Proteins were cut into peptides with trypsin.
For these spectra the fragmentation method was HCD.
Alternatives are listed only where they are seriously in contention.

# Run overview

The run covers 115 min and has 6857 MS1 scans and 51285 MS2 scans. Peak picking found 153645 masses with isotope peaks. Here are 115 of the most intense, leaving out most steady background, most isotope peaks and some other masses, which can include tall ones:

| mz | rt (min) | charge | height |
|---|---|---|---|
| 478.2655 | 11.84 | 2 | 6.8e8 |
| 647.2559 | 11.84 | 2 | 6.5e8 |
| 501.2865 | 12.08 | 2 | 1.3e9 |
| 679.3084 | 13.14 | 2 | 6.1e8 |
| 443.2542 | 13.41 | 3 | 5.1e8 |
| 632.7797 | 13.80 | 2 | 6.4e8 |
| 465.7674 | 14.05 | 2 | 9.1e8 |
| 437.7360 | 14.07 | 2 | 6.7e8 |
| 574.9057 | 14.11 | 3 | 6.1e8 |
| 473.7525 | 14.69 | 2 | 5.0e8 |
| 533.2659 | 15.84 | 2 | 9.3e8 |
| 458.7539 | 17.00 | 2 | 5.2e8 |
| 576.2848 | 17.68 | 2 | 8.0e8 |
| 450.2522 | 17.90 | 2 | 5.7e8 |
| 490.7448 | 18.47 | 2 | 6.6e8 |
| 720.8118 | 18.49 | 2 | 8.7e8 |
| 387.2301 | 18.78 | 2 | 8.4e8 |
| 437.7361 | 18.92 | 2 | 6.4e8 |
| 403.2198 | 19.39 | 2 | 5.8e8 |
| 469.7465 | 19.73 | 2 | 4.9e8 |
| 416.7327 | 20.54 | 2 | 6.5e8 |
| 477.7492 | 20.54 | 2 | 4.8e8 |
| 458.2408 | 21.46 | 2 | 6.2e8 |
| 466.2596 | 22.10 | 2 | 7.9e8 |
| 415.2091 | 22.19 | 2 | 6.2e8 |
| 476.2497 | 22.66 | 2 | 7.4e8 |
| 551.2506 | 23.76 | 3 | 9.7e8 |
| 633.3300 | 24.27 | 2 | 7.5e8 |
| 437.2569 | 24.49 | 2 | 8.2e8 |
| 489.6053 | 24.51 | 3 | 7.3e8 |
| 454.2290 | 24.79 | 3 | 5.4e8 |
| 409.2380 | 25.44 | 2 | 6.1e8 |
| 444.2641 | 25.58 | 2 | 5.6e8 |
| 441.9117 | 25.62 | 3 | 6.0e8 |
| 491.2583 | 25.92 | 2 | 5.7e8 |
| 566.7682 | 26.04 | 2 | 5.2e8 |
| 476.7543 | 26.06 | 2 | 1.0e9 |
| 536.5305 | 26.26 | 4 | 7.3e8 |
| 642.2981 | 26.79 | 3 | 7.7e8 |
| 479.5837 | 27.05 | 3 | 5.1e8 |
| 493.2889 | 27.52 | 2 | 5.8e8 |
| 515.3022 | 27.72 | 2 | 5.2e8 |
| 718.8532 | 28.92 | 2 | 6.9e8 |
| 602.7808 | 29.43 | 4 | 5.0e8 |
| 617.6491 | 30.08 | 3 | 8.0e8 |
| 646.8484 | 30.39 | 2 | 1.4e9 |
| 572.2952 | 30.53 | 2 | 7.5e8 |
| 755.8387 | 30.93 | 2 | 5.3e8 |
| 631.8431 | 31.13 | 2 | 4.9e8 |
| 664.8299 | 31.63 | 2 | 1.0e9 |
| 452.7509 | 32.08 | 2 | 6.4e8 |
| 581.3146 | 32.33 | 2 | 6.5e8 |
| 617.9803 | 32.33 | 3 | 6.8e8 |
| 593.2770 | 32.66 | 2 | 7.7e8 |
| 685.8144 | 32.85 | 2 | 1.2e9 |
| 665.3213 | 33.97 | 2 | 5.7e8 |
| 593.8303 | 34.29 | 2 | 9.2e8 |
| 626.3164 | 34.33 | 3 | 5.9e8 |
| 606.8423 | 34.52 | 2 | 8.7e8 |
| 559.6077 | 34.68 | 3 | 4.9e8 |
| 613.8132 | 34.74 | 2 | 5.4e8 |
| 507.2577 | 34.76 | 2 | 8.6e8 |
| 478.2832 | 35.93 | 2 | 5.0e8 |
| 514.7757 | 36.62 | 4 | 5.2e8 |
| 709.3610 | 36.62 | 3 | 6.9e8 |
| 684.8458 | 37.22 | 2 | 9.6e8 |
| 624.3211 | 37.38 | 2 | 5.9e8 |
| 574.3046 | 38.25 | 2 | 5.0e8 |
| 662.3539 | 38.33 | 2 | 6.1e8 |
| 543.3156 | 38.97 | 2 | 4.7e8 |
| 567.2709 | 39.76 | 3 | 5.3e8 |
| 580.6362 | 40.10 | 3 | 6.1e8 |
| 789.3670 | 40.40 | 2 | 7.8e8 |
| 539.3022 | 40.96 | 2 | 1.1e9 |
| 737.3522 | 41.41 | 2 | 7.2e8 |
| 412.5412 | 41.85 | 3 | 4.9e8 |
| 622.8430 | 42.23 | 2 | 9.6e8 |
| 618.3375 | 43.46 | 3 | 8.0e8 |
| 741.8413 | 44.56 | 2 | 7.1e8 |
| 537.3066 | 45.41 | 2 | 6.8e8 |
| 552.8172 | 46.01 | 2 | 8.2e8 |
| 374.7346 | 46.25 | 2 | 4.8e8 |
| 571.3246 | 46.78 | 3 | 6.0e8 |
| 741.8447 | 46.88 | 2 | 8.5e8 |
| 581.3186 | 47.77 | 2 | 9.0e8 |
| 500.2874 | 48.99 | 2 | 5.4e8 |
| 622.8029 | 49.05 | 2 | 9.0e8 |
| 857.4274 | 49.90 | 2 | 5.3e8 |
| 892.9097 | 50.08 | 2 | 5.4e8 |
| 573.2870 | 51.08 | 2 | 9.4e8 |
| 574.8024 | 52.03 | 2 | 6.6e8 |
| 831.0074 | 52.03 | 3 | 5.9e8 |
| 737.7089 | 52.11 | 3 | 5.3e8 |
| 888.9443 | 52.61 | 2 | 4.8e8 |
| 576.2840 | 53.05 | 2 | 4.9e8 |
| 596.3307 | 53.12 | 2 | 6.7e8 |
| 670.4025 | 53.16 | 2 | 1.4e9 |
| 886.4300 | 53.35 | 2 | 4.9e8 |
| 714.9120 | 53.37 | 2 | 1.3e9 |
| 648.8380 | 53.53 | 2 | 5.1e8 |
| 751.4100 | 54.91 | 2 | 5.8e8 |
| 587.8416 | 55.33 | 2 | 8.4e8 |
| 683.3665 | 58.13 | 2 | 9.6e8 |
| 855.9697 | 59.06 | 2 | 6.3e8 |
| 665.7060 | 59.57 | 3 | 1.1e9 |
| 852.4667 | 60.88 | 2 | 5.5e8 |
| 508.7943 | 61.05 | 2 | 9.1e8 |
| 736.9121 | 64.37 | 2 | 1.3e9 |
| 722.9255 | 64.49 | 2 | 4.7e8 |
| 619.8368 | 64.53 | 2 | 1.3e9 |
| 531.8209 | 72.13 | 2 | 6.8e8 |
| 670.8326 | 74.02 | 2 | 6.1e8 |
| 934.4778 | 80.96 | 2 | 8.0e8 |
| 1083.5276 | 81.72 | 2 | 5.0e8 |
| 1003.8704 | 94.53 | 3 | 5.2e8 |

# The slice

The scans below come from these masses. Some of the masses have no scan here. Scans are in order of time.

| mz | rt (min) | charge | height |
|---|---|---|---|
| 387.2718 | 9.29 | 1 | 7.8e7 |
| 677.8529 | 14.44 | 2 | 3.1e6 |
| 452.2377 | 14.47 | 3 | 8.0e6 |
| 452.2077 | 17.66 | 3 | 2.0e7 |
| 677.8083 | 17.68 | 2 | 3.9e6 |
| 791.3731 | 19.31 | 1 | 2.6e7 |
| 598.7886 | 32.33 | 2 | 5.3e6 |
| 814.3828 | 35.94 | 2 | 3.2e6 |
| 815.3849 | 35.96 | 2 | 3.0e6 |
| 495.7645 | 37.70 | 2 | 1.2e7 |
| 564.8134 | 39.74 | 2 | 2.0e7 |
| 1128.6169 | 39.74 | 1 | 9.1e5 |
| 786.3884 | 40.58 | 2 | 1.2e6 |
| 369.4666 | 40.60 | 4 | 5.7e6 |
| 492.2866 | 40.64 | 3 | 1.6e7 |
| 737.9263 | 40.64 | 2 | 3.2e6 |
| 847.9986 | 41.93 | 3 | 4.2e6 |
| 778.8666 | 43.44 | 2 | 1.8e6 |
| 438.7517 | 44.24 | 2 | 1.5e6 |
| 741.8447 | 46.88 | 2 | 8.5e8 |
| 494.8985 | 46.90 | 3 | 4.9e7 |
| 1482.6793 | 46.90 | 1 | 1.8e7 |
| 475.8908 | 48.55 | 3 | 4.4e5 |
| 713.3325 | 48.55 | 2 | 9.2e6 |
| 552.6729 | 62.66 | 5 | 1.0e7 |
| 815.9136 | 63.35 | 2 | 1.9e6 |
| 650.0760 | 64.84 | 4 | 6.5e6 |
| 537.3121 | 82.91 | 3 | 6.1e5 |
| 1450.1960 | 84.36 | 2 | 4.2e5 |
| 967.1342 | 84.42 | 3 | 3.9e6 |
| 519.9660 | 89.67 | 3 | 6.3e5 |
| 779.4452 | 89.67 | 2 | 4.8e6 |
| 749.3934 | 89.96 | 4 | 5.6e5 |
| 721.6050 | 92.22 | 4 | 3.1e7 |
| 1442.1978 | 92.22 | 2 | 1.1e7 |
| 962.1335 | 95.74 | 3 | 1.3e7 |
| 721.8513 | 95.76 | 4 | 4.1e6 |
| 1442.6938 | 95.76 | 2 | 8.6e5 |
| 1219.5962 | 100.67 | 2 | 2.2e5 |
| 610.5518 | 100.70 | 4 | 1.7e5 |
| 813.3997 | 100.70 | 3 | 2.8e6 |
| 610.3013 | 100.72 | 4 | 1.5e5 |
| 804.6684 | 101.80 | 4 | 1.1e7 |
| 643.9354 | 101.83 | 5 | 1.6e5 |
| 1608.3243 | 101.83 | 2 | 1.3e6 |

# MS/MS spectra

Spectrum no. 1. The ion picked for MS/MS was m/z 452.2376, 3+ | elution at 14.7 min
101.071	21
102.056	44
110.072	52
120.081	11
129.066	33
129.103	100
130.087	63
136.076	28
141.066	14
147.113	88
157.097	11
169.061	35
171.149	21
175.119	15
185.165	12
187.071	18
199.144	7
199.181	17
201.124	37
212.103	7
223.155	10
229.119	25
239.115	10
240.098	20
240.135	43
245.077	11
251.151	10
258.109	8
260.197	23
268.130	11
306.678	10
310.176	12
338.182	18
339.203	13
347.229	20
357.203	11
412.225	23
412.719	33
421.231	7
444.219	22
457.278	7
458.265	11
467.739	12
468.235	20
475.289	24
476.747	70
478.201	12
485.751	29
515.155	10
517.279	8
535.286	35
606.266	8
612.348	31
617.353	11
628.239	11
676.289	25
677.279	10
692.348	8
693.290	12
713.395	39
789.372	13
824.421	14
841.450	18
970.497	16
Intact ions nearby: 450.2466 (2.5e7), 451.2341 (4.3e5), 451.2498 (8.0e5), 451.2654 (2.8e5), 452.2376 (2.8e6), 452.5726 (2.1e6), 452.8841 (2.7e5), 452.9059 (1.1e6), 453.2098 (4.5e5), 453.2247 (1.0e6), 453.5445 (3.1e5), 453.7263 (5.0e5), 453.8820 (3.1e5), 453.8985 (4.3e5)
Candidate: EGVVEQTHQSLK, probability 0.99
Marked peaks: y1+ +K (147.113), y2+ +L (260.197), y3+ +S (347.229), y4+ +Q (475.289), y5+ +H (612.348), y5++ (306.678), y6+ +T (713.395), y6++ (357.203), y7+ +Q (841.450), y7++ (421.231), y8+ +E (970.497), y8++ (485.751), y9++ +V (535.286), b2+ +EG (187.071), y1-H2O+ (129.103), y1-NH3+ (130.087), y4-H2O+ (457.278), y4-NH3+ (458.265), y7-NH3+ (824.421), y7-H2O++ (412.225), y7-NH3++ (412.719), y8-H2O++ (476.747), b2-H2O+ (169.061), b3-H2O+ (268.130), a1+ (102.056), int(GV) (157.097), int(VV-CO) (171.149), int(VV) (199.144), int(SL) (201.124), int(VE) (229.119), int(TH) (239.115), int(EQ-H2O) (240.098), int(EQ) (258.109), Imm-Q (101.071), Imm-H (110.072)

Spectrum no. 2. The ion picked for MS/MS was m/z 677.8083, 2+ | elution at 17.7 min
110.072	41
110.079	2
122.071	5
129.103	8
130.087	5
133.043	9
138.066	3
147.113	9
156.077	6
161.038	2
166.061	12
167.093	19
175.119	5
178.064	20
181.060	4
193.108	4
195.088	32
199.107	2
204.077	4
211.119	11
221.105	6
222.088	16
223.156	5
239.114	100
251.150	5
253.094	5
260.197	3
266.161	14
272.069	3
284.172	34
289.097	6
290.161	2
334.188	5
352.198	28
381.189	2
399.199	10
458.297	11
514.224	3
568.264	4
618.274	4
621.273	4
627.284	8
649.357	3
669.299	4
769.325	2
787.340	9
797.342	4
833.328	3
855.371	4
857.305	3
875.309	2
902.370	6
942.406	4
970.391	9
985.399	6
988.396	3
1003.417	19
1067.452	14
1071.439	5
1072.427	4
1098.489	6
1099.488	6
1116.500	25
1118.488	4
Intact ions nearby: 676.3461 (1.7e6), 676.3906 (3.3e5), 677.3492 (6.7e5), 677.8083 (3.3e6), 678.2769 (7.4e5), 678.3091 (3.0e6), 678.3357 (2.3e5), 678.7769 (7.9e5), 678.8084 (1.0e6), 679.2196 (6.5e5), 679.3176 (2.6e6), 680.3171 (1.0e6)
Candidate: THLTDC[Carbamidomethyl]LDDHK, probability 0.99
Marked peaks: y1+ +K (147.113), y2+ +H (284.172), y3+ +D (399.199), y4+ +D (514.224), y6+ +C[Carbamidomethyl]L (787.340), y7+ +D (902.370), y8+ +T (1003.417), y9+ +L (1116.500), y10++ +H (627.284), b2+ +TH (239.114), b3+ +L (352.198), b9+ (1071.439), y1-H2O+ (129.103), y1-NH3+ (130.087), y2-H2O+ (266.161), y3-H2O+ (381.189), y6-H2O+ (769.325), y8-H2O+ (985.399), y9-H2O+ (1098.489), y10-H2O++ (618.274), b2-H2O+ (221.105), b3-H2O+ (334.188), a2+ (211.119), precursor-NH3++ (669.299), int(HL-CO) (223.156), int(HL) (251.150), int(DH) (253.094), Imm-H (110.072), Imm-C(cam) (133.043), y9-H2O+ 13C (1099.488)

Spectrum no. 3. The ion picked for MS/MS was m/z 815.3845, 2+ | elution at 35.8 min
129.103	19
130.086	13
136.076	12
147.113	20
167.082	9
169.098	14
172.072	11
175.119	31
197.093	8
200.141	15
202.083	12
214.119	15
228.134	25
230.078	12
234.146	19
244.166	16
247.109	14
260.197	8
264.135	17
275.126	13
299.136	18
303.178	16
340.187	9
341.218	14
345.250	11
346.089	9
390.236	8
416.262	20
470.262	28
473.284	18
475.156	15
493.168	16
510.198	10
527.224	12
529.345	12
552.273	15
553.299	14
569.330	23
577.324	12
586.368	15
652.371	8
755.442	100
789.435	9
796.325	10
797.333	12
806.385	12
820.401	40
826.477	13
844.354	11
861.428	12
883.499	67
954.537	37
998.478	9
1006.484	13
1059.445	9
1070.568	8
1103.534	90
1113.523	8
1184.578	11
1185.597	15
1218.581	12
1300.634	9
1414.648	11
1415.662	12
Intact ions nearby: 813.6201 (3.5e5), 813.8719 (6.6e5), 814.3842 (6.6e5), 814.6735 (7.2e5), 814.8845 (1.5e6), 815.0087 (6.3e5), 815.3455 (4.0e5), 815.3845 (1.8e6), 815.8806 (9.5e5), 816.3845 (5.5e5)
Candidate: NGGPSNPWGADSTEIK, probability 0.90
Marked peaks: y1+ +K (147.113), y2+ +I (260.197), y5+ +STE (577.324), y8+ +GAD (820.401), y9+ +W (1006.484), y10+ +P (1103.534), y10++ (552.273), b2+ +NG (172.072), b6+ (527.224), y1-H2O+ (129.103), y1-NH3+ (130.086), b6-NH3+ (510.198), int(PSN) (299.136)
Probably co-isolated: VNDDDDAGAPELLQR/2 at m/z 814.39, with y1+ (175.119), b2+ (214.119), y2+ (303.178), y3+ (416.262), y4+ (529.345), y6+ (755.442), y7+ (826.477), y8+ (883.499), y9+ (954.537), y13+ (1414.648)

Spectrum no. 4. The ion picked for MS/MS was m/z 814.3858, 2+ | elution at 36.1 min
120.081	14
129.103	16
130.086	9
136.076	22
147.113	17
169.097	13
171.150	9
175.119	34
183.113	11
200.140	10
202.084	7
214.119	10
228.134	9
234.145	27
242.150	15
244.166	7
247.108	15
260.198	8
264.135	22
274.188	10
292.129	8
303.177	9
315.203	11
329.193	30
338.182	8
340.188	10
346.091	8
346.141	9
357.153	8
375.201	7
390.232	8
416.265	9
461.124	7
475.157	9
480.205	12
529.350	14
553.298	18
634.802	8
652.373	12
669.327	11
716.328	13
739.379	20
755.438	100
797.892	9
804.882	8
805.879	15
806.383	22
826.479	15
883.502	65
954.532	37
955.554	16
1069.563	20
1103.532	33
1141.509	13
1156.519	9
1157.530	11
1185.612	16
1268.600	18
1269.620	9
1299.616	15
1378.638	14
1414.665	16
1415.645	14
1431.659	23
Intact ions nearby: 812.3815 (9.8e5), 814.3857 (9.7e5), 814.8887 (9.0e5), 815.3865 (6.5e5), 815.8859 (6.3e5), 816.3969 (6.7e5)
Candidate: VNDDDDAGAPELLQR, probability 0.99
Marked peaks: y1+ +R (175.119), y2+ +Q (303.177), y3+ +L (416.265), y4+ +L (529.350), y6+ +PE (755.438), y7+ +A (826.479), y8+ +G (883.502), y9+ +A (954.532), y10+ +D (1069.563), y12+ +DD (1299.616), y13+ +D (1414.665), b2+ +VN (214.119), precursor-NH3++ (805.879), int(PEL) (340.188), int(DDD) (346.091), precursor-NH3++ 13C (806.383)

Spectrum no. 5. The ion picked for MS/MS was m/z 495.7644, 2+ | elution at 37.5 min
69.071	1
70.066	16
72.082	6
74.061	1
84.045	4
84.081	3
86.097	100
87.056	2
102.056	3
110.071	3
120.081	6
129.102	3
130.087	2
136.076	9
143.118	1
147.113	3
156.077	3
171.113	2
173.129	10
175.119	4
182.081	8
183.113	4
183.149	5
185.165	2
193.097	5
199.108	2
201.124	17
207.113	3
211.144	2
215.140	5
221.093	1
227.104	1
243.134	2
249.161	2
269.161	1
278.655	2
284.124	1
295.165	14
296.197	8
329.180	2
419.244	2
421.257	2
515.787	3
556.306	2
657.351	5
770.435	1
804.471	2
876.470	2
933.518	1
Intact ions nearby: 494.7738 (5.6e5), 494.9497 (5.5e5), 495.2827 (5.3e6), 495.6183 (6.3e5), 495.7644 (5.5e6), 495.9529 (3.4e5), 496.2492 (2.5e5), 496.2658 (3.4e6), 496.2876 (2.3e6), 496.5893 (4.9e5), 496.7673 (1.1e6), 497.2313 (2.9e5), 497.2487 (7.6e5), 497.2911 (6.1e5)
Candidate: GYITHLMR, probability 0.65
Marked peaks: y1+ +R (175.119), y3+ +LM (419.244), y4+ +H (556.306), y4++ (278.655), y5+ +T (657.351), y5++ (329.180), y6+ +I (770.435), b2+ +GY (221.093), a2+ (193.097), int(IT) (215.140), Imm-T (74.061), Imm-L/I (86.097), Imm-H (110.071), Imm-Y (136.076)

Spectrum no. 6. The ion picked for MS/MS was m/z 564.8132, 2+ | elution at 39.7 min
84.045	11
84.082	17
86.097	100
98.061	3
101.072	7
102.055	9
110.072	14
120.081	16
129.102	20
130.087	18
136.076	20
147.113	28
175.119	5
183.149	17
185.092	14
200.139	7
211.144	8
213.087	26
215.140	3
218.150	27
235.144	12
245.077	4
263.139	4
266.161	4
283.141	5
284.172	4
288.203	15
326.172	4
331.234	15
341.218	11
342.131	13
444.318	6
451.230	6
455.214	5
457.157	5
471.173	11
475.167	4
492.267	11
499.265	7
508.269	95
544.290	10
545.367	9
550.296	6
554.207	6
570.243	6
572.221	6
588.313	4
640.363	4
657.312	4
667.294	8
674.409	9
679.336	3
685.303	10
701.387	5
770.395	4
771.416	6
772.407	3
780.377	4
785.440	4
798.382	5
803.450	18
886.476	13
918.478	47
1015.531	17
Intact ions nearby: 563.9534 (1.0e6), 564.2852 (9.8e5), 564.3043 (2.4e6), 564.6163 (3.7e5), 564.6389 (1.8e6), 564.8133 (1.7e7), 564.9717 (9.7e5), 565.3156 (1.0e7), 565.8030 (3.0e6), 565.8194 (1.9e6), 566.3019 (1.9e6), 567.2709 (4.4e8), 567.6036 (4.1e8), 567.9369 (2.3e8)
Candidate: LPDEETLLAK, probability 0.99
Marked peaks: y1+ +K (147.113), y2+ +A (218.150), y3+ +L (331.234), y4+ +L (444.318), y5+ +T (545.367), y6+ +E (674.409), y7+ +E (803.450), y8+ +D (918.478), y9+ +P (1015.531), y9++ (508.269), b2+ +LP (211.144), b3+ +D (326.172), b4+ +E (455.214), b6+ +ET (685.303), b7+ +L (798.382), y1-H2O+ (129.102), y1-NH3+ (130.087), y2-H2O+ (200.139), y7-H2O+ (785.440), y8-NH3++ (451.230), y9-H2O++ (499.265), b6-H2O+ (667.294), b7-H2O+ (780.377), a2+ (183.149), a6+ (657.312), a7+ (770.395), int(PD-CO) (185.092), int(PD) (213.087), int(TL) (215.140), int(DE) (245.077), int(PDE) (342.131), int(PDEE) (471.173), int(DEET) (475.167), int(PDEET) (572.221), Imm-E-H2O (84.045), Imm-K-NH3 (84.082), Imm-L/I (86.097), Imm-E (102.055)

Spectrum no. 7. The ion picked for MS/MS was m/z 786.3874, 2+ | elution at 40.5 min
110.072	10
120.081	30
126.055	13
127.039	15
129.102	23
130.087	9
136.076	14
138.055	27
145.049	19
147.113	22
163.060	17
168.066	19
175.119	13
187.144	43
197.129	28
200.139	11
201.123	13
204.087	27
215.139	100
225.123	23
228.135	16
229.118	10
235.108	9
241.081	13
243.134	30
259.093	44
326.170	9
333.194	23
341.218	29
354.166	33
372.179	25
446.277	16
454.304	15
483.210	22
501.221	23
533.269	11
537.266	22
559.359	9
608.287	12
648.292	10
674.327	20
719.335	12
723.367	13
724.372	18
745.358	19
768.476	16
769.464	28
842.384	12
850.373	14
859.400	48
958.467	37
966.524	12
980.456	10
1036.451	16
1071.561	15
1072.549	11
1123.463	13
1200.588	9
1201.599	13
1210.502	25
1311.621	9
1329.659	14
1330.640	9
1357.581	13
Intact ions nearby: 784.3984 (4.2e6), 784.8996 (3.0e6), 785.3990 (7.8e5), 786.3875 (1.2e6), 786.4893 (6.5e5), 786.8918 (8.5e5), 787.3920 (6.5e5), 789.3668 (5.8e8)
Candidate: EIEELVNAHDQFK, probability 0.99
Marked peaks: y1+ +K (147.113), y4+ +DQF (537.266), y5+ +H (674.327), y6+ +A (745.358), y7+ +N (859.400), y8+ +V (958.467), y9+ +L (1071.561), y10+ +E (1200.588), y11+ +E (1329.659), b2+ +EI (243.134), b3+ +E (372.179), b4+ +E (501.221), y1-H2O+ (129.102), y1-NH3+ (130.087), y7-NH3+ (842.384), y11-H2O+ (1311.621), b2-H2O+ (225.123), b3-H2O+ (354.166), b4-H2O+ (483.210), a2+ (215.139), int(EE-H2O) (241.081), int(EE) (259.093), Imm-H (110.072), Imm-F (120.081), y10+ 13C (1201.599)

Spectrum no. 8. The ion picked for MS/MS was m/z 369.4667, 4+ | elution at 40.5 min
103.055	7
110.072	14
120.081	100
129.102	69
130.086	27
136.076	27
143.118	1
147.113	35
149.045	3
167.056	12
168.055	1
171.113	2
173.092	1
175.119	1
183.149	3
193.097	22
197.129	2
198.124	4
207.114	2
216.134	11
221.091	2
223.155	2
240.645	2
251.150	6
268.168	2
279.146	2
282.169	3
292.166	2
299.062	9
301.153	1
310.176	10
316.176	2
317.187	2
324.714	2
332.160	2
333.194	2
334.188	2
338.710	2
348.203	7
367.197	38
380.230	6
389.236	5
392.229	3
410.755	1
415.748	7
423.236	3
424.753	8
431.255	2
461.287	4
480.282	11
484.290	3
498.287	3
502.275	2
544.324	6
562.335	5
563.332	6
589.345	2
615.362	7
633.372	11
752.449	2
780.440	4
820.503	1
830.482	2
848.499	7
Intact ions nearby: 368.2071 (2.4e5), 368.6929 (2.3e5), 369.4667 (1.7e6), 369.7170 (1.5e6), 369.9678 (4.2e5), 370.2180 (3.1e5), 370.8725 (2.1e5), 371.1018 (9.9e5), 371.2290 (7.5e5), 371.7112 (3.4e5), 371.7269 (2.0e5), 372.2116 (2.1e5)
Candidate: SKPIHLTAFLGYK, probability 0.99
Marked peaks: y1+ +K (147.113), y2+ +Y (310.176), y3+ +G (367.197), y4+ +L (480.282), y4++ (240.645), b2+ +SK (216.134), b5+ +PIH (563.332), b5++ (282.169), b6++ +L (338.710), b7++ +T (389.236), b8+ +A (848.499), b8++ (424.753), b9++ +F (498.287), y1-H2O+ (129.102), y1-NH3+ (130.086), y2-H2O+ (292.166), b2-H2O+ (198.124), b7-H2O++ (380.230), b8-H2O+ (830.482), b8-H2O++ (415.748), a8+ (820.503), int(LG-CO) (143.118), int(LG) (171.113), int(TA) (173.092), int(GY-CO) (193.097), int(GY) (221.091), int(IH-CO) (223.155), int(IH) (251.150), int(PIH) (348.203), int(HLTA) (423.236), int(PIHL) (461.287), int(PIHLT) (562.335), int(PIHLTA) (633.372), Imm-H (110.072), Imm-F (120.081), Imm-Y (136.076)

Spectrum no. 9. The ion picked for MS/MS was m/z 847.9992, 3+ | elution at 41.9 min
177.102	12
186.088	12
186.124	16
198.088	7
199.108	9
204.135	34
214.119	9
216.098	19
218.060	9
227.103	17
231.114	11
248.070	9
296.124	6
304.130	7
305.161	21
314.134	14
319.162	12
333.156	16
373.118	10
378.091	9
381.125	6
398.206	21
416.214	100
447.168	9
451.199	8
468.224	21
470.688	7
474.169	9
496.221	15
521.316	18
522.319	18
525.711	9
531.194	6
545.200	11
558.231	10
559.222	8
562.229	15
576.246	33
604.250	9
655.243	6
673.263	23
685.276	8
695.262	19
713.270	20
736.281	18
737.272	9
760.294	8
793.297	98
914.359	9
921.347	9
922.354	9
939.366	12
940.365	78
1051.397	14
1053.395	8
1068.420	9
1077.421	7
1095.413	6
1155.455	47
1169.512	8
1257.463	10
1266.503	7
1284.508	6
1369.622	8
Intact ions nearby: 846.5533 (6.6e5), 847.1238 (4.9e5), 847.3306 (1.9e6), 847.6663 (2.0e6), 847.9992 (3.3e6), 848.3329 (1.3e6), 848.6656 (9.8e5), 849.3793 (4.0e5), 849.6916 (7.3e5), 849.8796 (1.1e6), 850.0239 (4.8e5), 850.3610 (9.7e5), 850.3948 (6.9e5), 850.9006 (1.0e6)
Candidate: GAGFYGC[Carbamidomethyl]PESC[Carbamidomethyl]AQSQFGC[Carbamidomethyl]C[Carbamidomethyl]PDGK as its M+2 isotope, probability 0.98
Marked peaks: y2+ +GK (204.135), y3+ +D (319.162), y4+ +P (416.214), y5+ +C[Carbamidomethyl] (576.246), y6+ +C[Carbamidomethyl] (736.281), y7+ +G (793.297), y8+ +F (940.365), y8++ (470.688), y9+ +Q (1068.420), y10+ +S (1155.455), y16++ (914.359), b3+ +GAG (186.088), b4+ +F (333.156), b5+ +Y (496.221), b7+ +GC[Carbamidomethyl] (713.270), b9+ +PE (939.366), b12+ +SC[Carbamidomethyl]A (1257.463), y2-H2O+ (186.124), y4-H2O+ (398.206), y5-H2O+ (558.231), y5-NH3+ (559.222), y8-H2O+ (922.354), y9-NH3+ (1051.397), y9-H2O++ (525.711), y19-H2O++ (1095.413), b7-H2O+ (695.262), a4+ (305.161), a5+ (468.224), a7+ (685.276), int(QS-H2O) (198.088), int(PE-CO) (199.108), int(QS) (216.098), int(GC[Carbamidomethyl]) (218.060), int(PE) (227.103), int(SC[Carbamidomethyl]) (248.070), int(PES-H2O) (296.124), int(PES) (314.134), int(C[Carbamidomethyl]PD) (373.118), int(GC[Carbamidomethyl]C[Carbamidomethyl]) (378.091), int(YGC[Carbamidomethyl]) (381.125), int(SC[Carbamidomethyl]AQ) (447.168), int(C[Carbamidomethyl]PES) (474.169), int(PESC[Carbamidomethyl]A) (545.200), int(PESC[Carbamidomethyl]AQ) (673.263)

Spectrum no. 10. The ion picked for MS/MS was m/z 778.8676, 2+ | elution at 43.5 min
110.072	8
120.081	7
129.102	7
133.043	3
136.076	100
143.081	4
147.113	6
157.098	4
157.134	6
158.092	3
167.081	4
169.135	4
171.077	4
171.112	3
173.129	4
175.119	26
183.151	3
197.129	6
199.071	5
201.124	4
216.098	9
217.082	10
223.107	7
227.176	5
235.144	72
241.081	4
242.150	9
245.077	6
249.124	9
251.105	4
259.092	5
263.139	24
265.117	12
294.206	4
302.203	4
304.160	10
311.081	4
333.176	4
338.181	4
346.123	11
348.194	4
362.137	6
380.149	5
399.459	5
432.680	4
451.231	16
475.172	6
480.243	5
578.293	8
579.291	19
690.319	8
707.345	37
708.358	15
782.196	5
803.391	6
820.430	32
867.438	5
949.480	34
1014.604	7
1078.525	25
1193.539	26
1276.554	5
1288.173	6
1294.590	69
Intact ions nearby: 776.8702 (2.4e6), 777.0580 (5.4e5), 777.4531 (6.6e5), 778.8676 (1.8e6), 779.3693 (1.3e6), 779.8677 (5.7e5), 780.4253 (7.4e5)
Candidate: VYTDEELQQFER, probability 0.99
Marked peaks: y1+ +R (175.119), y2+ +E (304.160), y3+ +F (451.231), y4+ +Q (579.291), y5+ +Q (707.345), y6+ +L (820.430), y7+ +E (949.480), y8+ +E (1078.525), y9+ +D (1193.539), y10+ +T (1294.590), b2+ +VY (263.139), y1-NH3+ (158.092), y5-NH3+ (690.319), y6-NH3+ (803.391), a2+ (235.144), int(TD-H2O) (199.071), int(TD) (217.082), int(EE-H2O) (241.081), int(LQ) (242.150), int(DE) (245.077), int(EE) (259.092), int(YT) (265.117), int(TDE) (346.123), int(YTD-H2O) (362.137), int(YTD) (380.149), int(TDEE) (475.172), Imm-F (120.081), Imm-Y (136.076)

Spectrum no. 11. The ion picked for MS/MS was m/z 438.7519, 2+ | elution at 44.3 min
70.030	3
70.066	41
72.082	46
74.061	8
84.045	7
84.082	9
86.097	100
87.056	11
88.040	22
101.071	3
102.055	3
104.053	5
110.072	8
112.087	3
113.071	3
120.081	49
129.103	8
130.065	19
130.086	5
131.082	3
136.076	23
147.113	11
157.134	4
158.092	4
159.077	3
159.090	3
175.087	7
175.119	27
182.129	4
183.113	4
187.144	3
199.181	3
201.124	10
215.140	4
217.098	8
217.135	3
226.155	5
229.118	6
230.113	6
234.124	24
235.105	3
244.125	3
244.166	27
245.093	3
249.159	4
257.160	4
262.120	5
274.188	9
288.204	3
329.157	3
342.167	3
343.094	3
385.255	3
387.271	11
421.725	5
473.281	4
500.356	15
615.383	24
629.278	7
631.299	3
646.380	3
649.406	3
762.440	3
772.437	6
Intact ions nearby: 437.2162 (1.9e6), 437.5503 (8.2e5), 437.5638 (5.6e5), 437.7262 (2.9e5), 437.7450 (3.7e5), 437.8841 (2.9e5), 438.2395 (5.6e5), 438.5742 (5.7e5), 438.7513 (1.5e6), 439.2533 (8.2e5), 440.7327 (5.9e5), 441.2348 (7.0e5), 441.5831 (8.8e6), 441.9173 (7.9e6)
Candidate: NFDLIVR, probability 0.99
Marked peaks: y1+ +R (175.119), y2+ +V (274.188), y3+ +I (387.271), y4+ +L (500.356), y5+ +D (615.383), b2+ +NF (262.120), y1-NH3+ (158.092), y2-NH3+ (257.160), b2-NH3+ (245.093), a1+ (87.056), a2+ (234.124), int(DL-CO) (201.124), int(DL) (229.118), Imm-V (72.082), Imm-L/I (86.097), Imm-D (88.040), Imm-R-NH3 (112.087), Imm-F (120.081)

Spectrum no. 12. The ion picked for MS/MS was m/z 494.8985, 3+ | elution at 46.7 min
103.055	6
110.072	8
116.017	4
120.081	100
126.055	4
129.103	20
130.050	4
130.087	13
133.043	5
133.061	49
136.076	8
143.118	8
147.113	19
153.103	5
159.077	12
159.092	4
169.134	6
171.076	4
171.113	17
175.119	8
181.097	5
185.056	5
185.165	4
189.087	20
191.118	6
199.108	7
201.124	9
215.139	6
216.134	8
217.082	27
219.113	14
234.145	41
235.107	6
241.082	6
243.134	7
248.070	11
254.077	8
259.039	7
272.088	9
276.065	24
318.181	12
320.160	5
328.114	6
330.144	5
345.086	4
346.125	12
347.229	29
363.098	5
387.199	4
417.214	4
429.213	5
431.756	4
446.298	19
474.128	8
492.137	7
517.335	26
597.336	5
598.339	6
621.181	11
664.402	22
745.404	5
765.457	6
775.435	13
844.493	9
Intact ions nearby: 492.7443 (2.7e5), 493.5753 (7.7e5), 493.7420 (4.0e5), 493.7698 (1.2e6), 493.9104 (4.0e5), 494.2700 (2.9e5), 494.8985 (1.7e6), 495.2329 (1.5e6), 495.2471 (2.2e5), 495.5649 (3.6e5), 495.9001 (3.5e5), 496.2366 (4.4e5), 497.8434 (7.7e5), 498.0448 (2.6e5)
Candidate: DC[Carbamidomethyl]SEEPTFAVLSK, probability 0.99
Marked peaks: y1+ +K (147.113), y2+ +S (234.145), y3+ +L (347.229), y4+ +V (446.298), y5+ +A (517.335), y6+ +F (664.402), y7+ +T (765.457), y8++ +P (431.756), b2+ +DC[Carbamidomethyl] (276.065), b3+ +S (363.098), b4+ +E (492.137), b5+ +E (621.181), y1-H2O+ (129.103), y1-NH3+ (130.087), y2-H2O+ (216.134), y4-NH3++ (215.139), y8-H2O+ (844.493), b3-H2O+ (345.086), b4-H2O+ (474.128), a2+ (248.070), int(AV-CO) (143.118), int(AV) (171.113), int(PT-H2O) (181.097), int(SE-CO) (189.087), int(FA-CO) (191.118), int(PT) (199.108), int(LS) (201.124), int(SE) (217.082), int(FA) (219.113), int(FAV) (318.181), int(TFA) (320.160), int(SEE-H2O) (328.114), int(SEE) (346.125), int(PTFA) (417.214), Imm-F (120.081), Imm-C(cam) (133.043)

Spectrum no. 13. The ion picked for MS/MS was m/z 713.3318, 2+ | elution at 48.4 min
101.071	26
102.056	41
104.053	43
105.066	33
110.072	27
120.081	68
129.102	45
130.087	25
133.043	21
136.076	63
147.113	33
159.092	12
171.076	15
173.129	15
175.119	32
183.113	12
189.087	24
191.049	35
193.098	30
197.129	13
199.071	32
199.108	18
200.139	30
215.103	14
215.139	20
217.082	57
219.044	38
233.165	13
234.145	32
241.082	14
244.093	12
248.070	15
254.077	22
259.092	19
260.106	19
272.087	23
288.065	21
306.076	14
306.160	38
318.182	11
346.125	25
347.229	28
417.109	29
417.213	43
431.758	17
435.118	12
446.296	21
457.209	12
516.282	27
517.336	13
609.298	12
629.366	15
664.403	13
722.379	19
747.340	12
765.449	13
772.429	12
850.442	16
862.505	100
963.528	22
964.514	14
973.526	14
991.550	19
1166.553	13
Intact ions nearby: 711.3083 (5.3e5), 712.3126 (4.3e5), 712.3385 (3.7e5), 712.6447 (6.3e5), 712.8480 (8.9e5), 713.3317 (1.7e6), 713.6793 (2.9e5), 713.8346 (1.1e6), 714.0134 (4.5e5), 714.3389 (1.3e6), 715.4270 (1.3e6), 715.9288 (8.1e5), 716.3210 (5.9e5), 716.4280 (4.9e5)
Relative to scan 12, this peptide measures about 57.02 Da lighter. Recurring here: scan 12's y1+, y2+, y3+, y4+, y5+, y6+, y7+ and y8++. Moved by the same mass: that scan's b2+ to 219.044, b3+ to 306.076, b4+ to 435.118.
Candidate: DCSEEPTFAVLSK, probability 0.99
Marked peaks: y1+ +K (147.113), y2+ +S (234.145), y3+ +L (347.229), y4+ +V (446.296), y5+ +A (517.336), y6+ +F (664.403), y7+ +T (765.449), y8+ +P (862.505), y8++ (431.758), y9+ +E (991.550), b2+ +DC (219.044), b3+ +S (306.076), b4+ +E (435.118), y1-H2O+ (129.102), y1-NH3+ (130.087), y9-H2O+ (973.526), b3-H2O+ (288.065), b4-H2O+ (417.109), a2+ (191.049), int(FAV) (318.182), int(SEE) (346.125), int(PTFA) (417.213), int(PTFAV) (516.282), int(PTFAVL) (629.366), Imm-E (102.056), Imm-F (120.081)

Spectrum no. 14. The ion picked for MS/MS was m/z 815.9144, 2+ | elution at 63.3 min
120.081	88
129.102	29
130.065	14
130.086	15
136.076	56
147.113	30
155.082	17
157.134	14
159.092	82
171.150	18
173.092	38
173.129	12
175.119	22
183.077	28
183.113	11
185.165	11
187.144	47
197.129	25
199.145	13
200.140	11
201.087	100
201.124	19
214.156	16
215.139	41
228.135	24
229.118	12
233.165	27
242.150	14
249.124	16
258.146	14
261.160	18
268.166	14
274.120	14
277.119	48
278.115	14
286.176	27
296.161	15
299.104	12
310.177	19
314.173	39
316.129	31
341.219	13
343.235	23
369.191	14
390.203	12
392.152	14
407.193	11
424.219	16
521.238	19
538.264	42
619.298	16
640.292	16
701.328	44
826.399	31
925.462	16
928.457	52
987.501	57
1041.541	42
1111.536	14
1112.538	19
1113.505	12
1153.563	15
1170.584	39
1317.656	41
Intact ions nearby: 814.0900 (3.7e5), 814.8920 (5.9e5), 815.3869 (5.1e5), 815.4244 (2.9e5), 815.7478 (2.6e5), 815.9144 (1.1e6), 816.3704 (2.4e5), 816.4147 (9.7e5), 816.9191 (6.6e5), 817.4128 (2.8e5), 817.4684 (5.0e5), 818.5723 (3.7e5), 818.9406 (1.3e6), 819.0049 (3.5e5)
Candidate: EAIFELNLYNNYK, probability 0.99
Marked peaks: y1+ +K (147.113), y2+ +Y (310.177), y3+ +N (424.219), y4+ +N (538.264), y5+ +Y (701.328), y7+ +NL (928.457), y8+ +L (1041.541), y9+ +E (1170.584), y10+ +F (1317.656), b2+ +EA (201.087), b3+ +I (314.173), y1-H2O+ (129.102), y1-NH3+ (130.086), y3-NH3+ (407.193), y4-NH3+ (521.238), y9-NH3+ (1153.563), b2-H2O+ (183.077), b3-H2O+ (296.161), a2+ (173.092), a3+ (286.176), int(LN-CO) (200.140), int(LN) (228.135), int(IF-CO) (233.165), int(FE-CO) (249.124), int(IF) (261.160), int(FE) (277.119), int(YN) (278.115), int(LNL) (341.219), int(IFE) (390.203), Imm-F (120.081), Imm-Y (136.076)

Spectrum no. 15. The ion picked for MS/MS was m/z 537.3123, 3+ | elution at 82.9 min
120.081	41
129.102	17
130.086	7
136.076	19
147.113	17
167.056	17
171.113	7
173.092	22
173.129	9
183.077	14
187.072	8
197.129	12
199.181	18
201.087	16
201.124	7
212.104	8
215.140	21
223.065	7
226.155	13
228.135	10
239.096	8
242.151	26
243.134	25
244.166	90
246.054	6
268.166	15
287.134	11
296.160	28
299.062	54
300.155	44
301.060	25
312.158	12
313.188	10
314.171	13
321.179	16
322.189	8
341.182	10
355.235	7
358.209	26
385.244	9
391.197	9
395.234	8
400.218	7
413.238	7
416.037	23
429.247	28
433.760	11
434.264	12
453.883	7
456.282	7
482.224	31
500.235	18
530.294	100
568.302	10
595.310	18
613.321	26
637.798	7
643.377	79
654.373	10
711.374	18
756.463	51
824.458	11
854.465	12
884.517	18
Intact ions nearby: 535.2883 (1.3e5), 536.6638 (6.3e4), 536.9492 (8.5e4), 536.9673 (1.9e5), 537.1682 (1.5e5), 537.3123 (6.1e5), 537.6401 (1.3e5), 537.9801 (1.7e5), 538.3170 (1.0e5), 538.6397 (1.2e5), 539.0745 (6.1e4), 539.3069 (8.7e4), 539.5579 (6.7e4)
Candidate: EALEGLLQLITANPK, probability 0.99
Marked peaks: y1+ +K (147.113), y2+ +P (244.166), y3+ +N (358.209), y4+ +A (429.247), y5+ +T (530.294), y6+ +I (643.377), y6++ (322.189), y7+ +L (756.463), y8+ +Q (884.517), b2+ +EA (201.087), b3+ +L (314.171), b5+ +EG (500.235), b6+ +L (613.321), b8+ +LQ (854.465), y1-H2O+ (129.102), y1-NH3+ (130.086), y2-H2O+ (226.155), y3-NH3+ (341.182), y6-H2O++ (313.188), y8-H2O++ (433.760), b2-H2O+ (183.077), b3-H2O+ (296.160), b5-H2O+ (482.224), b6-H2O+ (595.310), a2+ (173.092), int(GL) (171.113), int(EG) (187.072), int(IT-H2O) (197.129), int(NP) (212.104), int(IT) (215.140), int(LQ) (242.151), int(LE) (243.134), int(TAN) (287.134), int(LEG) (300.155), int(LLQ) (355.235), int(ITAN) (400.218), int(LEGL) (413.238), int(QLIT) (456.282), y8-H2O++ 13C (434.264)

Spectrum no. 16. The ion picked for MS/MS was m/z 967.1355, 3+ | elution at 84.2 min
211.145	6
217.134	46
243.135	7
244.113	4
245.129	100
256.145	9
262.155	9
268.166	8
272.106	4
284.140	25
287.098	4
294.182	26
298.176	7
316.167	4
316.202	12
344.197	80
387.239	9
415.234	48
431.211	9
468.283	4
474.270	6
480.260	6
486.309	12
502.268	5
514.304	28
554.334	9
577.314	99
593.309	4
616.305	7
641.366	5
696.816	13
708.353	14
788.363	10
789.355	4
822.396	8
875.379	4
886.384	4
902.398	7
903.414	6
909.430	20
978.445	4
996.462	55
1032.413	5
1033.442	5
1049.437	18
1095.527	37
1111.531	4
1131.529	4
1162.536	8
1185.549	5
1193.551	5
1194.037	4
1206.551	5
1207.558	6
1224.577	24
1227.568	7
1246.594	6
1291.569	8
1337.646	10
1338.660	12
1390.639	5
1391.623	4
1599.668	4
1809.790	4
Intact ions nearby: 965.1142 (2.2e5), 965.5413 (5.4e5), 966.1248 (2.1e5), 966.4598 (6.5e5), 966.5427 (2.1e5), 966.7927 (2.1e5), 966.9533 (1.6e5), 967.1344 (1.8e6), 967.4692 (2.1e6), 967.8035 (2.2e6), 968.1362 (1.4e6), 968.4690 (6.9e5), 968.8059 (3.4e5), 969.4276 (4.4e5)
Candidate: AVPFVPISGFNGDNM[Oxidation]LEVSSNMPWFK, probability 0.99
Marked peaks: y2+ +FK (294.182), y3+ +W (480.260), y4+ +P (577.314), y5+ +M (708.353), y6+ +N (822.396), y7+ +S (909.430), y8+ +S (996.462), y9+ +V (1095.527), y10+ +E (1224.577), y11+ +L (1337.646), y21++ (1193.551), b3+ +AVP (268.166), b4+ +F (415.234), b5+ +V (514.304), y8-H2O+ (978.445), y10-H2O+ (1206.551), a4+ (387.239), a5+ (486.309), int(PI) (211.145), int(PF-CO) (217.134), int(LE) (243.135), int(PF) (245.129), int(PW-CO) (256.145), int(PW) (284.140), int(NGD) (287.098), int(PIS) (298.176), int(VPF) (344.197), int(PWF) (431.211), int(PISGF) (502.268), int(PFVPI) (554.334), int(PISGFN) (616.305), int(PFVPIS) (641.366), y10-H2O+ 13C (1207.558), y11+ 13C (1338.660)

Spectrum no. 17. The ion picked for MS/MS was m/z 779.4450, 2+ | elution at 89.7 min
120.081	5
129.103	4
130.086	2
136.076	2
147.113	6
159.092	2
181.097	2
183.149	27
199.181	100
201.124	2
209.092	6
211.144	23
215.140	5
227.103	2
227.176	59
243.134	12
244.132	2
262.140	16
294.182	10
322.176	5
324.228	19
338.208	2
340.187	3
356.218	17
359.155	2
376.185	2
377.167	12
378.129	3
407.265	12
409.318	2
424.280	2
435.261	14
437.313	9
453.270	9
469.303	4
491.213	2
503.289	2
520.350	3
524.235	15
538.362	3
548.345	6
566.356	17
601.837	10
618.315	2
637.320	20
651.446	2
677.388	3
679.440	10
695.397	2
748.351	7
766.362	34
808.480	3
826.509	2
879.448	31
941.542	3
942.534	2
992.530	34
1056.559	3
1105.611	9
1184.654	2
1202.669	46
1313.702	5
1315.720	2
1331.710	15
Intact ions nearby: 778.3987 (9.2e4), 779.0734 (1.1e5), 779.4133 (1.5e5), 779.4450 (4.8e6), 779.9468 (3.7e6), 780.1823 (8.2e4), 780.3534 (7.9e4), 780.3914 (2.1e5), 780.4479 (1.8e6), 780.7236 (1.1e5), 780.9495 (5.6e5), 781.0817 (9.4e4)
Candidate: LIEPILIELFDDK, probability 0.99
Marked peaks: y1+ +K (147.113), y2+ +D (262.140), y3+ +D (377.167), y4+ +F (524.235), y5+ +L (637.320), y6+ +E (766.362), y7+ +I (879.448), y8+ +L (992.530), y9+ +I (1105.611), y10+ +P (1202.669), y10++ (601.837), y11+ +E (1331.710), b2+ +LI (227.176), b3+ +E (356.218), b4+ +P (453.270), b5+ +I (566.356), b6+ +L (679.440), y1-H2O+ (129.103), y1-NH3+ (130.086), y2-H2O+ (244.132), y3-H2O+ (359.155), y6-H2O+ (748.351), y10-H2O+ (1184.654), y11-H2O+ (1313.702), b3-H2O+ (338.208), b4-H2O+ (435.261), b5-H2O+ (548.345), a2+ (199.181), a5+ (538.362), a6+ (651.446), int(PI-CO) (183.149), int(EP-H2O) (209.092), int(PI) (211.144), int(IE-CO) (215.140), int(EP) (227.103), int(IE) (243.134), int(IEP-H2O) (322.176), int(PIL) (324.228), int(IEP) (340.187), int(LFD) (376.185), int(FDD) (378.129), int(PILI) (437.313), int(ILIE) (469.303), int(LFDD) (491.213), int(IELF) (503.289), Imm-F (120.081)

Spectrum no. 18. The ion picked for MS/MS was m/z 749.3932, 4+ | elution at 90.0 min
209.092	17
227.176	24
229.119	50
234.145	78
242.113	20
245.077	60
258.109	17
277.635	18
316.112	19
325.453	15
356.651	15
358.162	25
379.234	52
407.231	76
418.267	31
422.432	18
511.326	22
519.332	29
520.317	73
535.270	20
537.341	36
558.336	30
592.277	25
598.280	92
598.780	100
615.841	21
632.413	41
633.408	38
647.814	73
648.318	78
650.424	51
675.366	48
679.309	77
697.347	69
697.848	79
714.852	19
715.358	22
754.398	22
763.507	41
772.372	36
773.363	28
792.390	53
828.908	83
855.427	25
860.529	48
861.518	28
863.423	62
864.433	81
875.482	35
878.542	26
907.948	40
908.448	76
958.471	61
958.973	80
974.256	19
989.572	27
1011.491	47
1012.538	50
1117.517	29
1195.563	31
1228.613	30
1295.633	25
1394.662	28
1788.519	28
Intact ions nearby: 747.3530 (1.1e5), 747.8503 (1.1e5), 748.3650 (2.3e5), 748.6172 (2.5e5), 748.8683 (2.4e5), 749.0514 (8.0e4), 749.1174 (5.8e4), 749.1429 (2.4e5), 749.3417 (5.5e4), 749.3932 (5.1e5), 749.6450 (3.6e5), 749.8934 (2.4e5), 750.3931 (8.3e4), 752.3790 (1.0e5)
Candidate: QPVVLLLDEATSALDAESEHTVQEAISK as its M+1 isotope, probability 0.99
Marked peaks: y2+ +SK (234.145), y4+ +AI (418.267), y6+ +QE (675.366), y8+ +TV (875.482), y9+ +H (1012.538), y11+ +SE (1228.613), y13++ +AE (714.852), y14++ +D (772.372), y15++ +L (828.908), y16++ +A (864.433), y17++ +S (907.948), y18++ +T (958.471), b5+ (537.341), b6+ +L (650.424), b7+ +L (763.507), b8+ +D (878.542), y16-H2O++ (855.427), b2-NH3+ (209.092), b4-NH3+ (407.231), b5-H2O+ (519.332), b5-NH3+ (520.317), b6-H2O+ (632.413), b8-H2O+ (860.529), b8-NH3+ (861.518), b9-H2O+ (989.572), int(LL) (227.176), int(LD) (229.119), int(DE) (245.077), int(QE) (258.109), int(DEA) (316.112), int(LDE) (358.162), y13++ 13C (715.358), y17++ 13C (908.448), y18++ 13C (958.973)

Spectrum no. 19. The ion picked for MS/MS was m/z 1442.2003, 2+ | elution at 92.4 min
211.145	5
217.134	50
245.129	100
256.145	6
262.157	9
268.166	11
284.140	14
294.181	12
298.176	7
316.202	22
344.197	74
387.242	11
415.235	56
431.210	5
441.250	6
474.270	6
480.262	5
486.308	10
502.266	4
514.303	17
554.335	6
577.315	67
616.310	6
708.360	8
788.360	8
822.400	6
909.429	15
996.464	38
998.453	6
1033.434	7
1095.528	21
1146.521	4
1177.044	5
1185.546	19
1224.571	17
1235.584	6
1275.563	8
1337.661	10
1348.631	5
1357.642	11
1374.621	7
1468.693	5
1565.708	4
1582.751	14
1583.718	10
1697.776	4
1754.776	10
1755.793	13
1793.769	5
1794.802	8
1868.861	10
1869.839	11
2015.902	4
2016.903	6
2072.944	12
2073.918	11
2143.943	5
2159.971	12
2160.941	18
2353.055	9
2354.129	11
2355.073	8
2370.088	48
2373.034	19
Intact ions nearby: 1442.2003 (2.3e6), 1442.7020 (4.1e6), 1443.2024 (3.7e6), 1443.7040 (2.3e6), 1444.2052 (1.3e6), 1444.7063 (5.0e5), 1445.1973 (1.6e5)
Compared with scan 16, this peptide measures about 16.00 Da lighter. Recurring here: scan 16's y4+, y5+, y6+, y7+, y8+, y9+, y10+ and y11+. Moved by the same mass, divided by the ion's charge: scan 16's y21++ to 1185.546.
Candidate: AVPFVPISGFNGDNMLEVSSNMPWFK, probability 0.99
Marked peaks: y2+ +FK (294.181), y3+ +W (480.262), y4+ +P (577.315), y5+ +M (708.360), y6+ +N (822.400), y7+ +S (909.429), y8+ +S (996.464), y9+ +V (1095.528), y10+ +E (1224.571), y11+ +L (1337.661), y12+ +M (1468.693), y13+ +N (1582.751), y14+ +D (1697.776), y15+ +G (1754.776), y16+ +N (1868.861), y17+ +F (2015.902), y18+ +G (2072.944), y19+ +S (2159.971), y21+ +PI (2370.088), y21++ (1185.546), b3+ +AVP (268.166), b4+ +F (415.235), b5+ +V (514.303), y13-NH3+ (1565.708), y21-NH3+ (2353.055), y21-NH3++ (1177.044), y24-NH3++ (1348.631), a4+ (387.242), a5+ (486.308), int(PI) (211.145), int(PF-CO) (217.134), int(PF) (245.129), int(PW-CO) (256.145), int(PW) (284.140), int(PIS) (298.176), int(VPF) (344.197), int(PWF) (431.210), int(PFVP) (441.250), int(PISGF) (502.266), int(PFVPI) (554.335), int(PISGFN) (616.310), y15+ 13C (1755.793), y17+ 13C (2016.903)

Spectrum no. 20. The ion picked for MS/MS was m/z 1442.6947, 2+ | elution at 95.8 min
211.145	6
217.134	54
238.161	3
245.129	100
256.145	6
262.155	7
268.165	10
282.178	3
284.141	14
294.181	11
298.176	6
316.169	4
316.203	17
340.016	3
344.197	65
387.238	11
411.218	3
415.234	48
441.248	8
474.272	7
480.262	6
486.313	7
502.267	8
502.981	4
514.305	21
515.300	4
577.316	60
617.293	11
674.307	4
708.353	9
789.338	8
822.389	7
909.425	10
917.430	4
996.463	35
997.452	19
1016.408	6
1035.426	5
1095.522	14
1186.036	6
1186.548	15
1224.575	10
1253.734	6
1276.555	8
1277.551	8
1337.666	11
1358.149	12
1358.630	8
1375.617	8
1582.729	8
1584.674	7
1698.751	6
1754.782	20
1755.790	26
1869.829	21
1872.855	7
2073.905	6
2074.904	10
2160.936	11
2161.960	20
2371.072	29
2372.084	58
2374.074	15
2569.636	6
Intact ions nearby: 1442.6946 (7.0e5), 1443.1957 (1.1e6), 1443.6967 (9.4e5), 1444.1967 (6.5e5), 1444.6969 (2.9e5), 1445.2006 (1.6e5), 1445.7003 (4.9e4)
Against scan 19, the neutral mass is about 0.99 Da heavier. The peaks in common include scan 19's y6+, y7+, y8+, y9+, y10+, y11+, y13+ and y15+. Shifted by that mass, divided by the ion's charge: that scan's y16+ to 1869.829, y18+ to 2073.905, y19+ to 2160.936, y21+ to 2371.072, y21++ to 1186.036.
Candidate: AVPFVPISGFN[Deamidated]GDNMLEVSSNMPWFK, probability 0.90 or AVPFVPISGFNGDN[Deamidated]MLEVSSNMPWFK, probability 0.05
The doubt is over which residue is modified.
Marked peaks (top candidate): y2+ +FK (294.181), y3+ +W (480.262), y4+ +P (577.316), y5+ +M (708.353), y6+ +N (822.389), y7+ +S (909.425), y8+ +S (996.463), y9+ +V (1095.522), y10+ +E (1224.575), y11+ +L (1337.666), y13+ +NM (1582.729), y15+ +GD (1754.782), y16+ +N[Deamidated] (1869.829), y18+ +GF (2073.905), y19+ +S (2160.936), y21+ +PI (2371.072), y21++ (1186.036), b3+ +AVP (268.165), b4+ +F (415.234), b5+ +V (514.305), a4+ (387.238), int(PIS) (298.176), int(VPF) (344.197), int(PFVP) (441.248), int(PISGF) (502.267), int(PISGFN[Deamidated]) (617.293), y15+ 13C (1755.790), y18+ 13C (2074.904), y21+ 13C (2372.084)

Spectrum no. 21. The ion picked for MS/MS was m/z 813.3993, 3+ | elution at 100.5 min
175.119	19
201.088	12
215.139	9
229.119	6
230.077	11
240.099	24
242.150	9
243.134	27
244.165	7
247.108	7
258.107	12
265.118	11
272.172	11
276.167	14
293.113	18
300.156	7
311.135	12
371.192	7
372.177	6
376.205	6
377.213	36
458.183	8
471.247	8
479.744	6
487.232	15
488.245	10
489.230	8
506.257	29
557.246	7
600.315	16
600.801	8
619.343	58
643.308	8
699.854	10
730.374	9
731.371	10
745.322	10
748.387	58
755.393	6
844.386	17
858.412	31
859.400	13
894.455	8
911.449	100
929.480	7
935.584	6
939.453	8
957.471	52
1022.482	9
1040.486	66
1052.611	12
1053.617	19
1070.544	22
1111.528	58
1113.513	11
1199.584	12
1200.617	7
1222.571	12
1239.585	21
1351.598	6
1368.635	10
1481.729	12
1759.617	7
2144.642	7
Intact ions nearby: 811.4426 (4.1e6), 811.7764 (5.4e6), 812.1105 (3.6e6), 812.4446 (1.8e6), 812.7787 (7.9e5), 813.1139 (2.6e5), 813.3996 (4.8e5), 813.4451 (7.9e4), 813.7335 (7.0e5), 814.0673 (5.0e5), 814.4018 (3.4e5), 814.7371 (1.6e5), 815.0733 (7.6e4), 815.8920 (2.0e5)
Candidate: IGMGQIEEVIEQAEYELETTR, probability 0.99
Marked peaks: y1+ +R (175.119), y2+ +T (276.167), y3+ +T (377.213), y4+ +E (506.257), y5+ +L (619.343), y6+ +E (748.387), y7+ +Y (911.449), y8+ +E (1040.486), y9+ +A (1111.528), y10+ +Q (1239.585), y11+ +E (1368.635), y12+ +I (1481.729), b5+ (487.232), b6+ +I (600.315), b8+ +EE (858.412), b9+ +V (957.471), b10+ +I (1070.544), b11+ +E (1199.584), y4-H2O+ (488.245), y4-NH3+ (489.230), y6-H2O+ (730.374), y6-NH3+ (731.371), y8-H2O+ (1022.482), y10-NH3+ (1222.571), y11-NH3+ (1351.598), b9-H2O+ (939.453), a9+ (929.480), int(AE) (201.088), int(IE-CO) (215.139), int(EV) (229.119), int(EQ-H2O) (240.099), int(QI) (242.150), int(IE) (243.134), int(EQ) (258.107), int(EY-CO) (265.118), int(EY) (293.113), int(QIE) (371.192), int(IEE) (372.177), int(IEEV) (471.247)

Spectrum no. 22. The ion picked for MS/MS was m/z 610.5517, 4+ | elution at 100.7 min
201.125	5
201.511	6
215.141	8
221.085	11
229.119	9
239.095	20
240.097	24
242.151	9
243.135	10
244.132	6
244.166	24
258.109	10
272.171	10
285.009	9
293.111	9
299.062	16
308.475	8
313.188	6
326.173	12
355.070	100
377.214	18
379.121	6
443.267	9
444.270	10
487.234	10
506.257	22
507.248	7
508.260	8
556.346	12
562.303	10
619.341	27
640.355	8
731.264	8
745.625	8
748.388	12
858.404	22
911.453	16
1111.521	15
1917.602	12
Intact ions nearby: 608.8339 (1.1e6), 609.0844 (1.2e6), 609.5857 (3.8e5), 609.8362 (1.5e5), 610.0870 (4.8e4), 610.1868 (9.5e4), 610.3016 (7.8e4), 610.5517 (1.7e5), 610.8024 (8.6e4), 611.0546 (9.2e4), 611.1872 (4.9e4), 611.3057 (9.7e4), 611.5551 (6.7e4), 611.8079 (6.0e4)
Candidate: IGMGQIEEVIEQAEYELETTR as its M+1 isotope, probability 0.90
Marked peaks: y3+ +TTR (377.214), y4+ +E (506.257), y5+ +L (619.341), y6+ +E (748.388), y7+ +Y (911.453), y9+ +AE (1111.521), b5+ (487.234), b8+ +IEE (858.404)

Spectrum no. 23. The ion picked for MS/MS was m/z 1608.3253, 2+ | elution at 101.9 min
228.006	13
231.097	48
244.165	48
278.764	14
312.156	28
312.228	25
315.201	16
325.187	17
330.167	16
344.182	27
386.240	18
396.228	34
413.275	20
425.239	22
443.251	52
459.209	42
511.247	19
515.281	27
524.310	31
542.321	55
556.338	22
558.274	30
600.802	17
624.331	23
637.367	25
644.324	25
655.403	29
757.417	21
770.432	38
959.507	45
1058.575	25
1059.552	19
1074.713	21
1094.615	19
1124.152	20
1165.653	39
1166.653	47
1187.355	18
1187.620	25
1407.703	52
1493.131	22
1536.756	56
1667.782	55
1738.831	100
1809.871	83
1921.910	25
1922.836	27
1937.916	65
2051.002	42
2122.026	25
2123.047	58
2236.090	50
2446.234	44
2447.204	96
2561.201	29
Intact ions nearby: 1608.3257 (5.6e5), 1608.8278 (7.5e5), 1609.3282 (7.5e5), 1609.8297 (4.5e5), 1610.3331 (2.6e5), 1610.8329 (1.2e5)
Candidate: VIVTEIDPINALQAAMEGYEVTTLEEAAPK, probability 0.99
Marked peaks: y2+ +PK (244.165), y3+ +A (315.201), y4+ +A (386.240), y5+ +E (515.281), y6+ +E (644.324), y7+ +L (757.417), y9+ +TT (959.507), y10+ +V (1058.575), y11+ +E (1187.620), y13+ +GY (1407.703), y14+ +E (1536.756), y15+ +M (1667.782), y16+ +A (1738.831), y17+ +A (1809.871), y18+ +Q (1937.916), y19+ +L (2051.002), y20+ +A (2122.026), y21+ +N (2236.090), y23+ +PI (2446.234), y24+ +D (2561.201), b3+ +VIV (312.228), b4+ +T (413.275), b5+ +E (542.321), b6+ +I (655.403), b7+ +D (770.432), b10+ +PIN (1094.615), b11+ +A (1165.653), b5-H2O+ (524.310), int(TE) (231.097), int(VTE-H2O) (312.156), int(PIN) (325.187), int(VTE) (330.167), int(TEI) (344.182), int(PINA) (396.228), int(IVTE) (443.251), int(TEID) (459.209), int(PINALQ) (637.367), b11+ 13C (1166.653), y20+ 13C (2123.047)

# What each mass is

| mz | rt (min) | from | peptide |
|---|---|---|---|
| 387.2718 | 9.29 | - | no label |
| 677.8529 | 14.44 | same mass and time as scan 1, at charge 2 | EGVVEQTHQSLK |
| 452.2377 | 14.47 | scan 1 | EGVVEQTHQSLK |
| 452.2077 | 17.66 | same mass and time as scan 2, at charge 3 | THLTDC[Carbamidomethyl]LDDHK |
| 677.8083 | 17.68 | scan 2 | THLTDC[Carbamidomethyl]LDDHK |
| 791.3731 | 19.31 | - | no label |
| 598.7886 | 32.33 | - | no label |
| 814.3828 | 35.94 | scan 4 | VNDDDDAGAPELLQR |
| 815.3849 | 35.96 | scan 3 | NGGPSNPWGADSTEIK |
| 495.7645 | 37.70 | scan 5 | GYITHLMR (uncertain) |
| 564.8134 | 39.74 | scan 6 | LPDEETLLAK |
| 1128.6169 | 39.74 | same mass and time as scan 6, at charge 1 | LPDEETLLAK |
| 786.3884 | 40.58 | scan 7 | EIEELVNAHDQFK |
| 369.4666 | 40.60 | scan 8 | SKPIHLTAFLGYK |
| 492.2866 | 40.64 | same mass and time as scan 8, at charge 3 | SKPIHLTAFLGYK |
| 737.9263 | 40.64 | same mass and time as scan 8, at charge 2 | SKPIHLTAFLGYK |
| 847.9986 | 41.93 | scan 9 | GAGFYGC[Carbamidomethyl]PESC[Carbamidomethyl]AQSQFGC[Carbamidomethyl]C[Carbamidomethyl]PDGK as its M+2 isotope |
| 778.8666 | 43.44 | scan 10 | VYTDEELQQFER |
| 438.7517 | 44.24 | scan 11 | NFDLIVR |
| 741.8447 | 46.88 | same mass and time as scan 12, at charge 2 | DC[Carbamidomethyl]SEEPTFAVLSK |
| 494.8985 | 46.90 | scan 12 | DC[Carbamidomethyl]SEEPTFAVLSK |
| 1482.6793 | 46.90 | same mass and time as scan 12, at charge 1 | DC[Carbamidomethyl]SEEPTFAVLSK |
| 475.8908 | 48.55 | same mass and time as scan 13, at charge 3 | DCSEEPTFAVLSK |
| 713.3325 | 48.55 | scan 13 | DCSEEPTFAVLSK |
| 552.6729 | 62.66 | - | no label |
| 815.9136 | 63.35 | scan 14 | EAIFELNLYNNYK |
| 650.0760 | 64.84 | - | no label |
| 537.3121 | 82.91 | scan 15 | EALEGLLQLITANPK |
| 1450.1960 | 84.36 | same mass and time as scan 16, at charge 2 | AVPFVPISGFNGDNM[Oxidation]LEVSSNMPWFK |
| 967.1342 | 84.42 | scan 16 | AVPFVPISGFNGDNM[Oxidation]LEVSSNMPWFK |
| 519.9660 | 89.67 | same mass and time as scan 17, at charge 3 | LIEPILIELFDDK |
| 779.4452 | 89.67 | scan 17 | LIEPILIELFDDK |
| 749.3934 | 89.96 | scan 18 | QPVVLLLDEATSALDAESEHTVQEAISK as its M+1 isotope |
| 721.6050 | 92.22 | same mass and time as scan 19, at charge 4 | AVPFVPISGFNGDNMLEVSSNMPWFK |
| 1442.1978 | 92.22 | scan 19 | AVPFVPISGFNGDNMLEVSSNMPWFK |
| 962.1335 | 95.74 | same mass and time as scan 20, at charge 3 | AVPFVPISGFN[Deamidated]GDNMLEVSSNMPWFK (site uncertain) |
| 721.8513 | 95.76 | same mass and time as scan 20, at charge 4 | AVPFVPISGFN[Deamidated]GDNMLEVSSNMPWFK (site uncertain) |
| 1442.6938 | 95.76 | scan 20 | AVPFVPISGFN[Deamidated]GDNMLEVSSNMPWFK (site uncertain) |
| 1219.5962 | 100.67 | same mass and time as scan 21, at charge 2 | IGMGQIEEVIEQAEYELETTR |
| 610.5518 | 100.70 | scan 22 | IGMGQIEEVIEQAEYELETTR as its M+1 isotope |
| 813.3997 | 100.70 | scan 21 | IGMGQIEEVIEQAEYELETTR |
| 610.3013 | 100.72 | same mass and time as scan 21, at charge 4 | IGMGQIEEVIEQAEYELETTR |
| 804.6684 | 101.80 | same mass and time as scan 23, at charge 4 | VIVTEIDPINALQAAMEGYEVTTLEEAAPK |
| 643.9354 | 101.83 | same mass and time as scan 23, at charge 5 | VIVTEIDPINALQAAMEGYEVTTLEEAAPK |
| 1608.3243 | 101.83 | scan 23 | VIVTEIDPINALQAAMEGYEVTTLEEAAPK |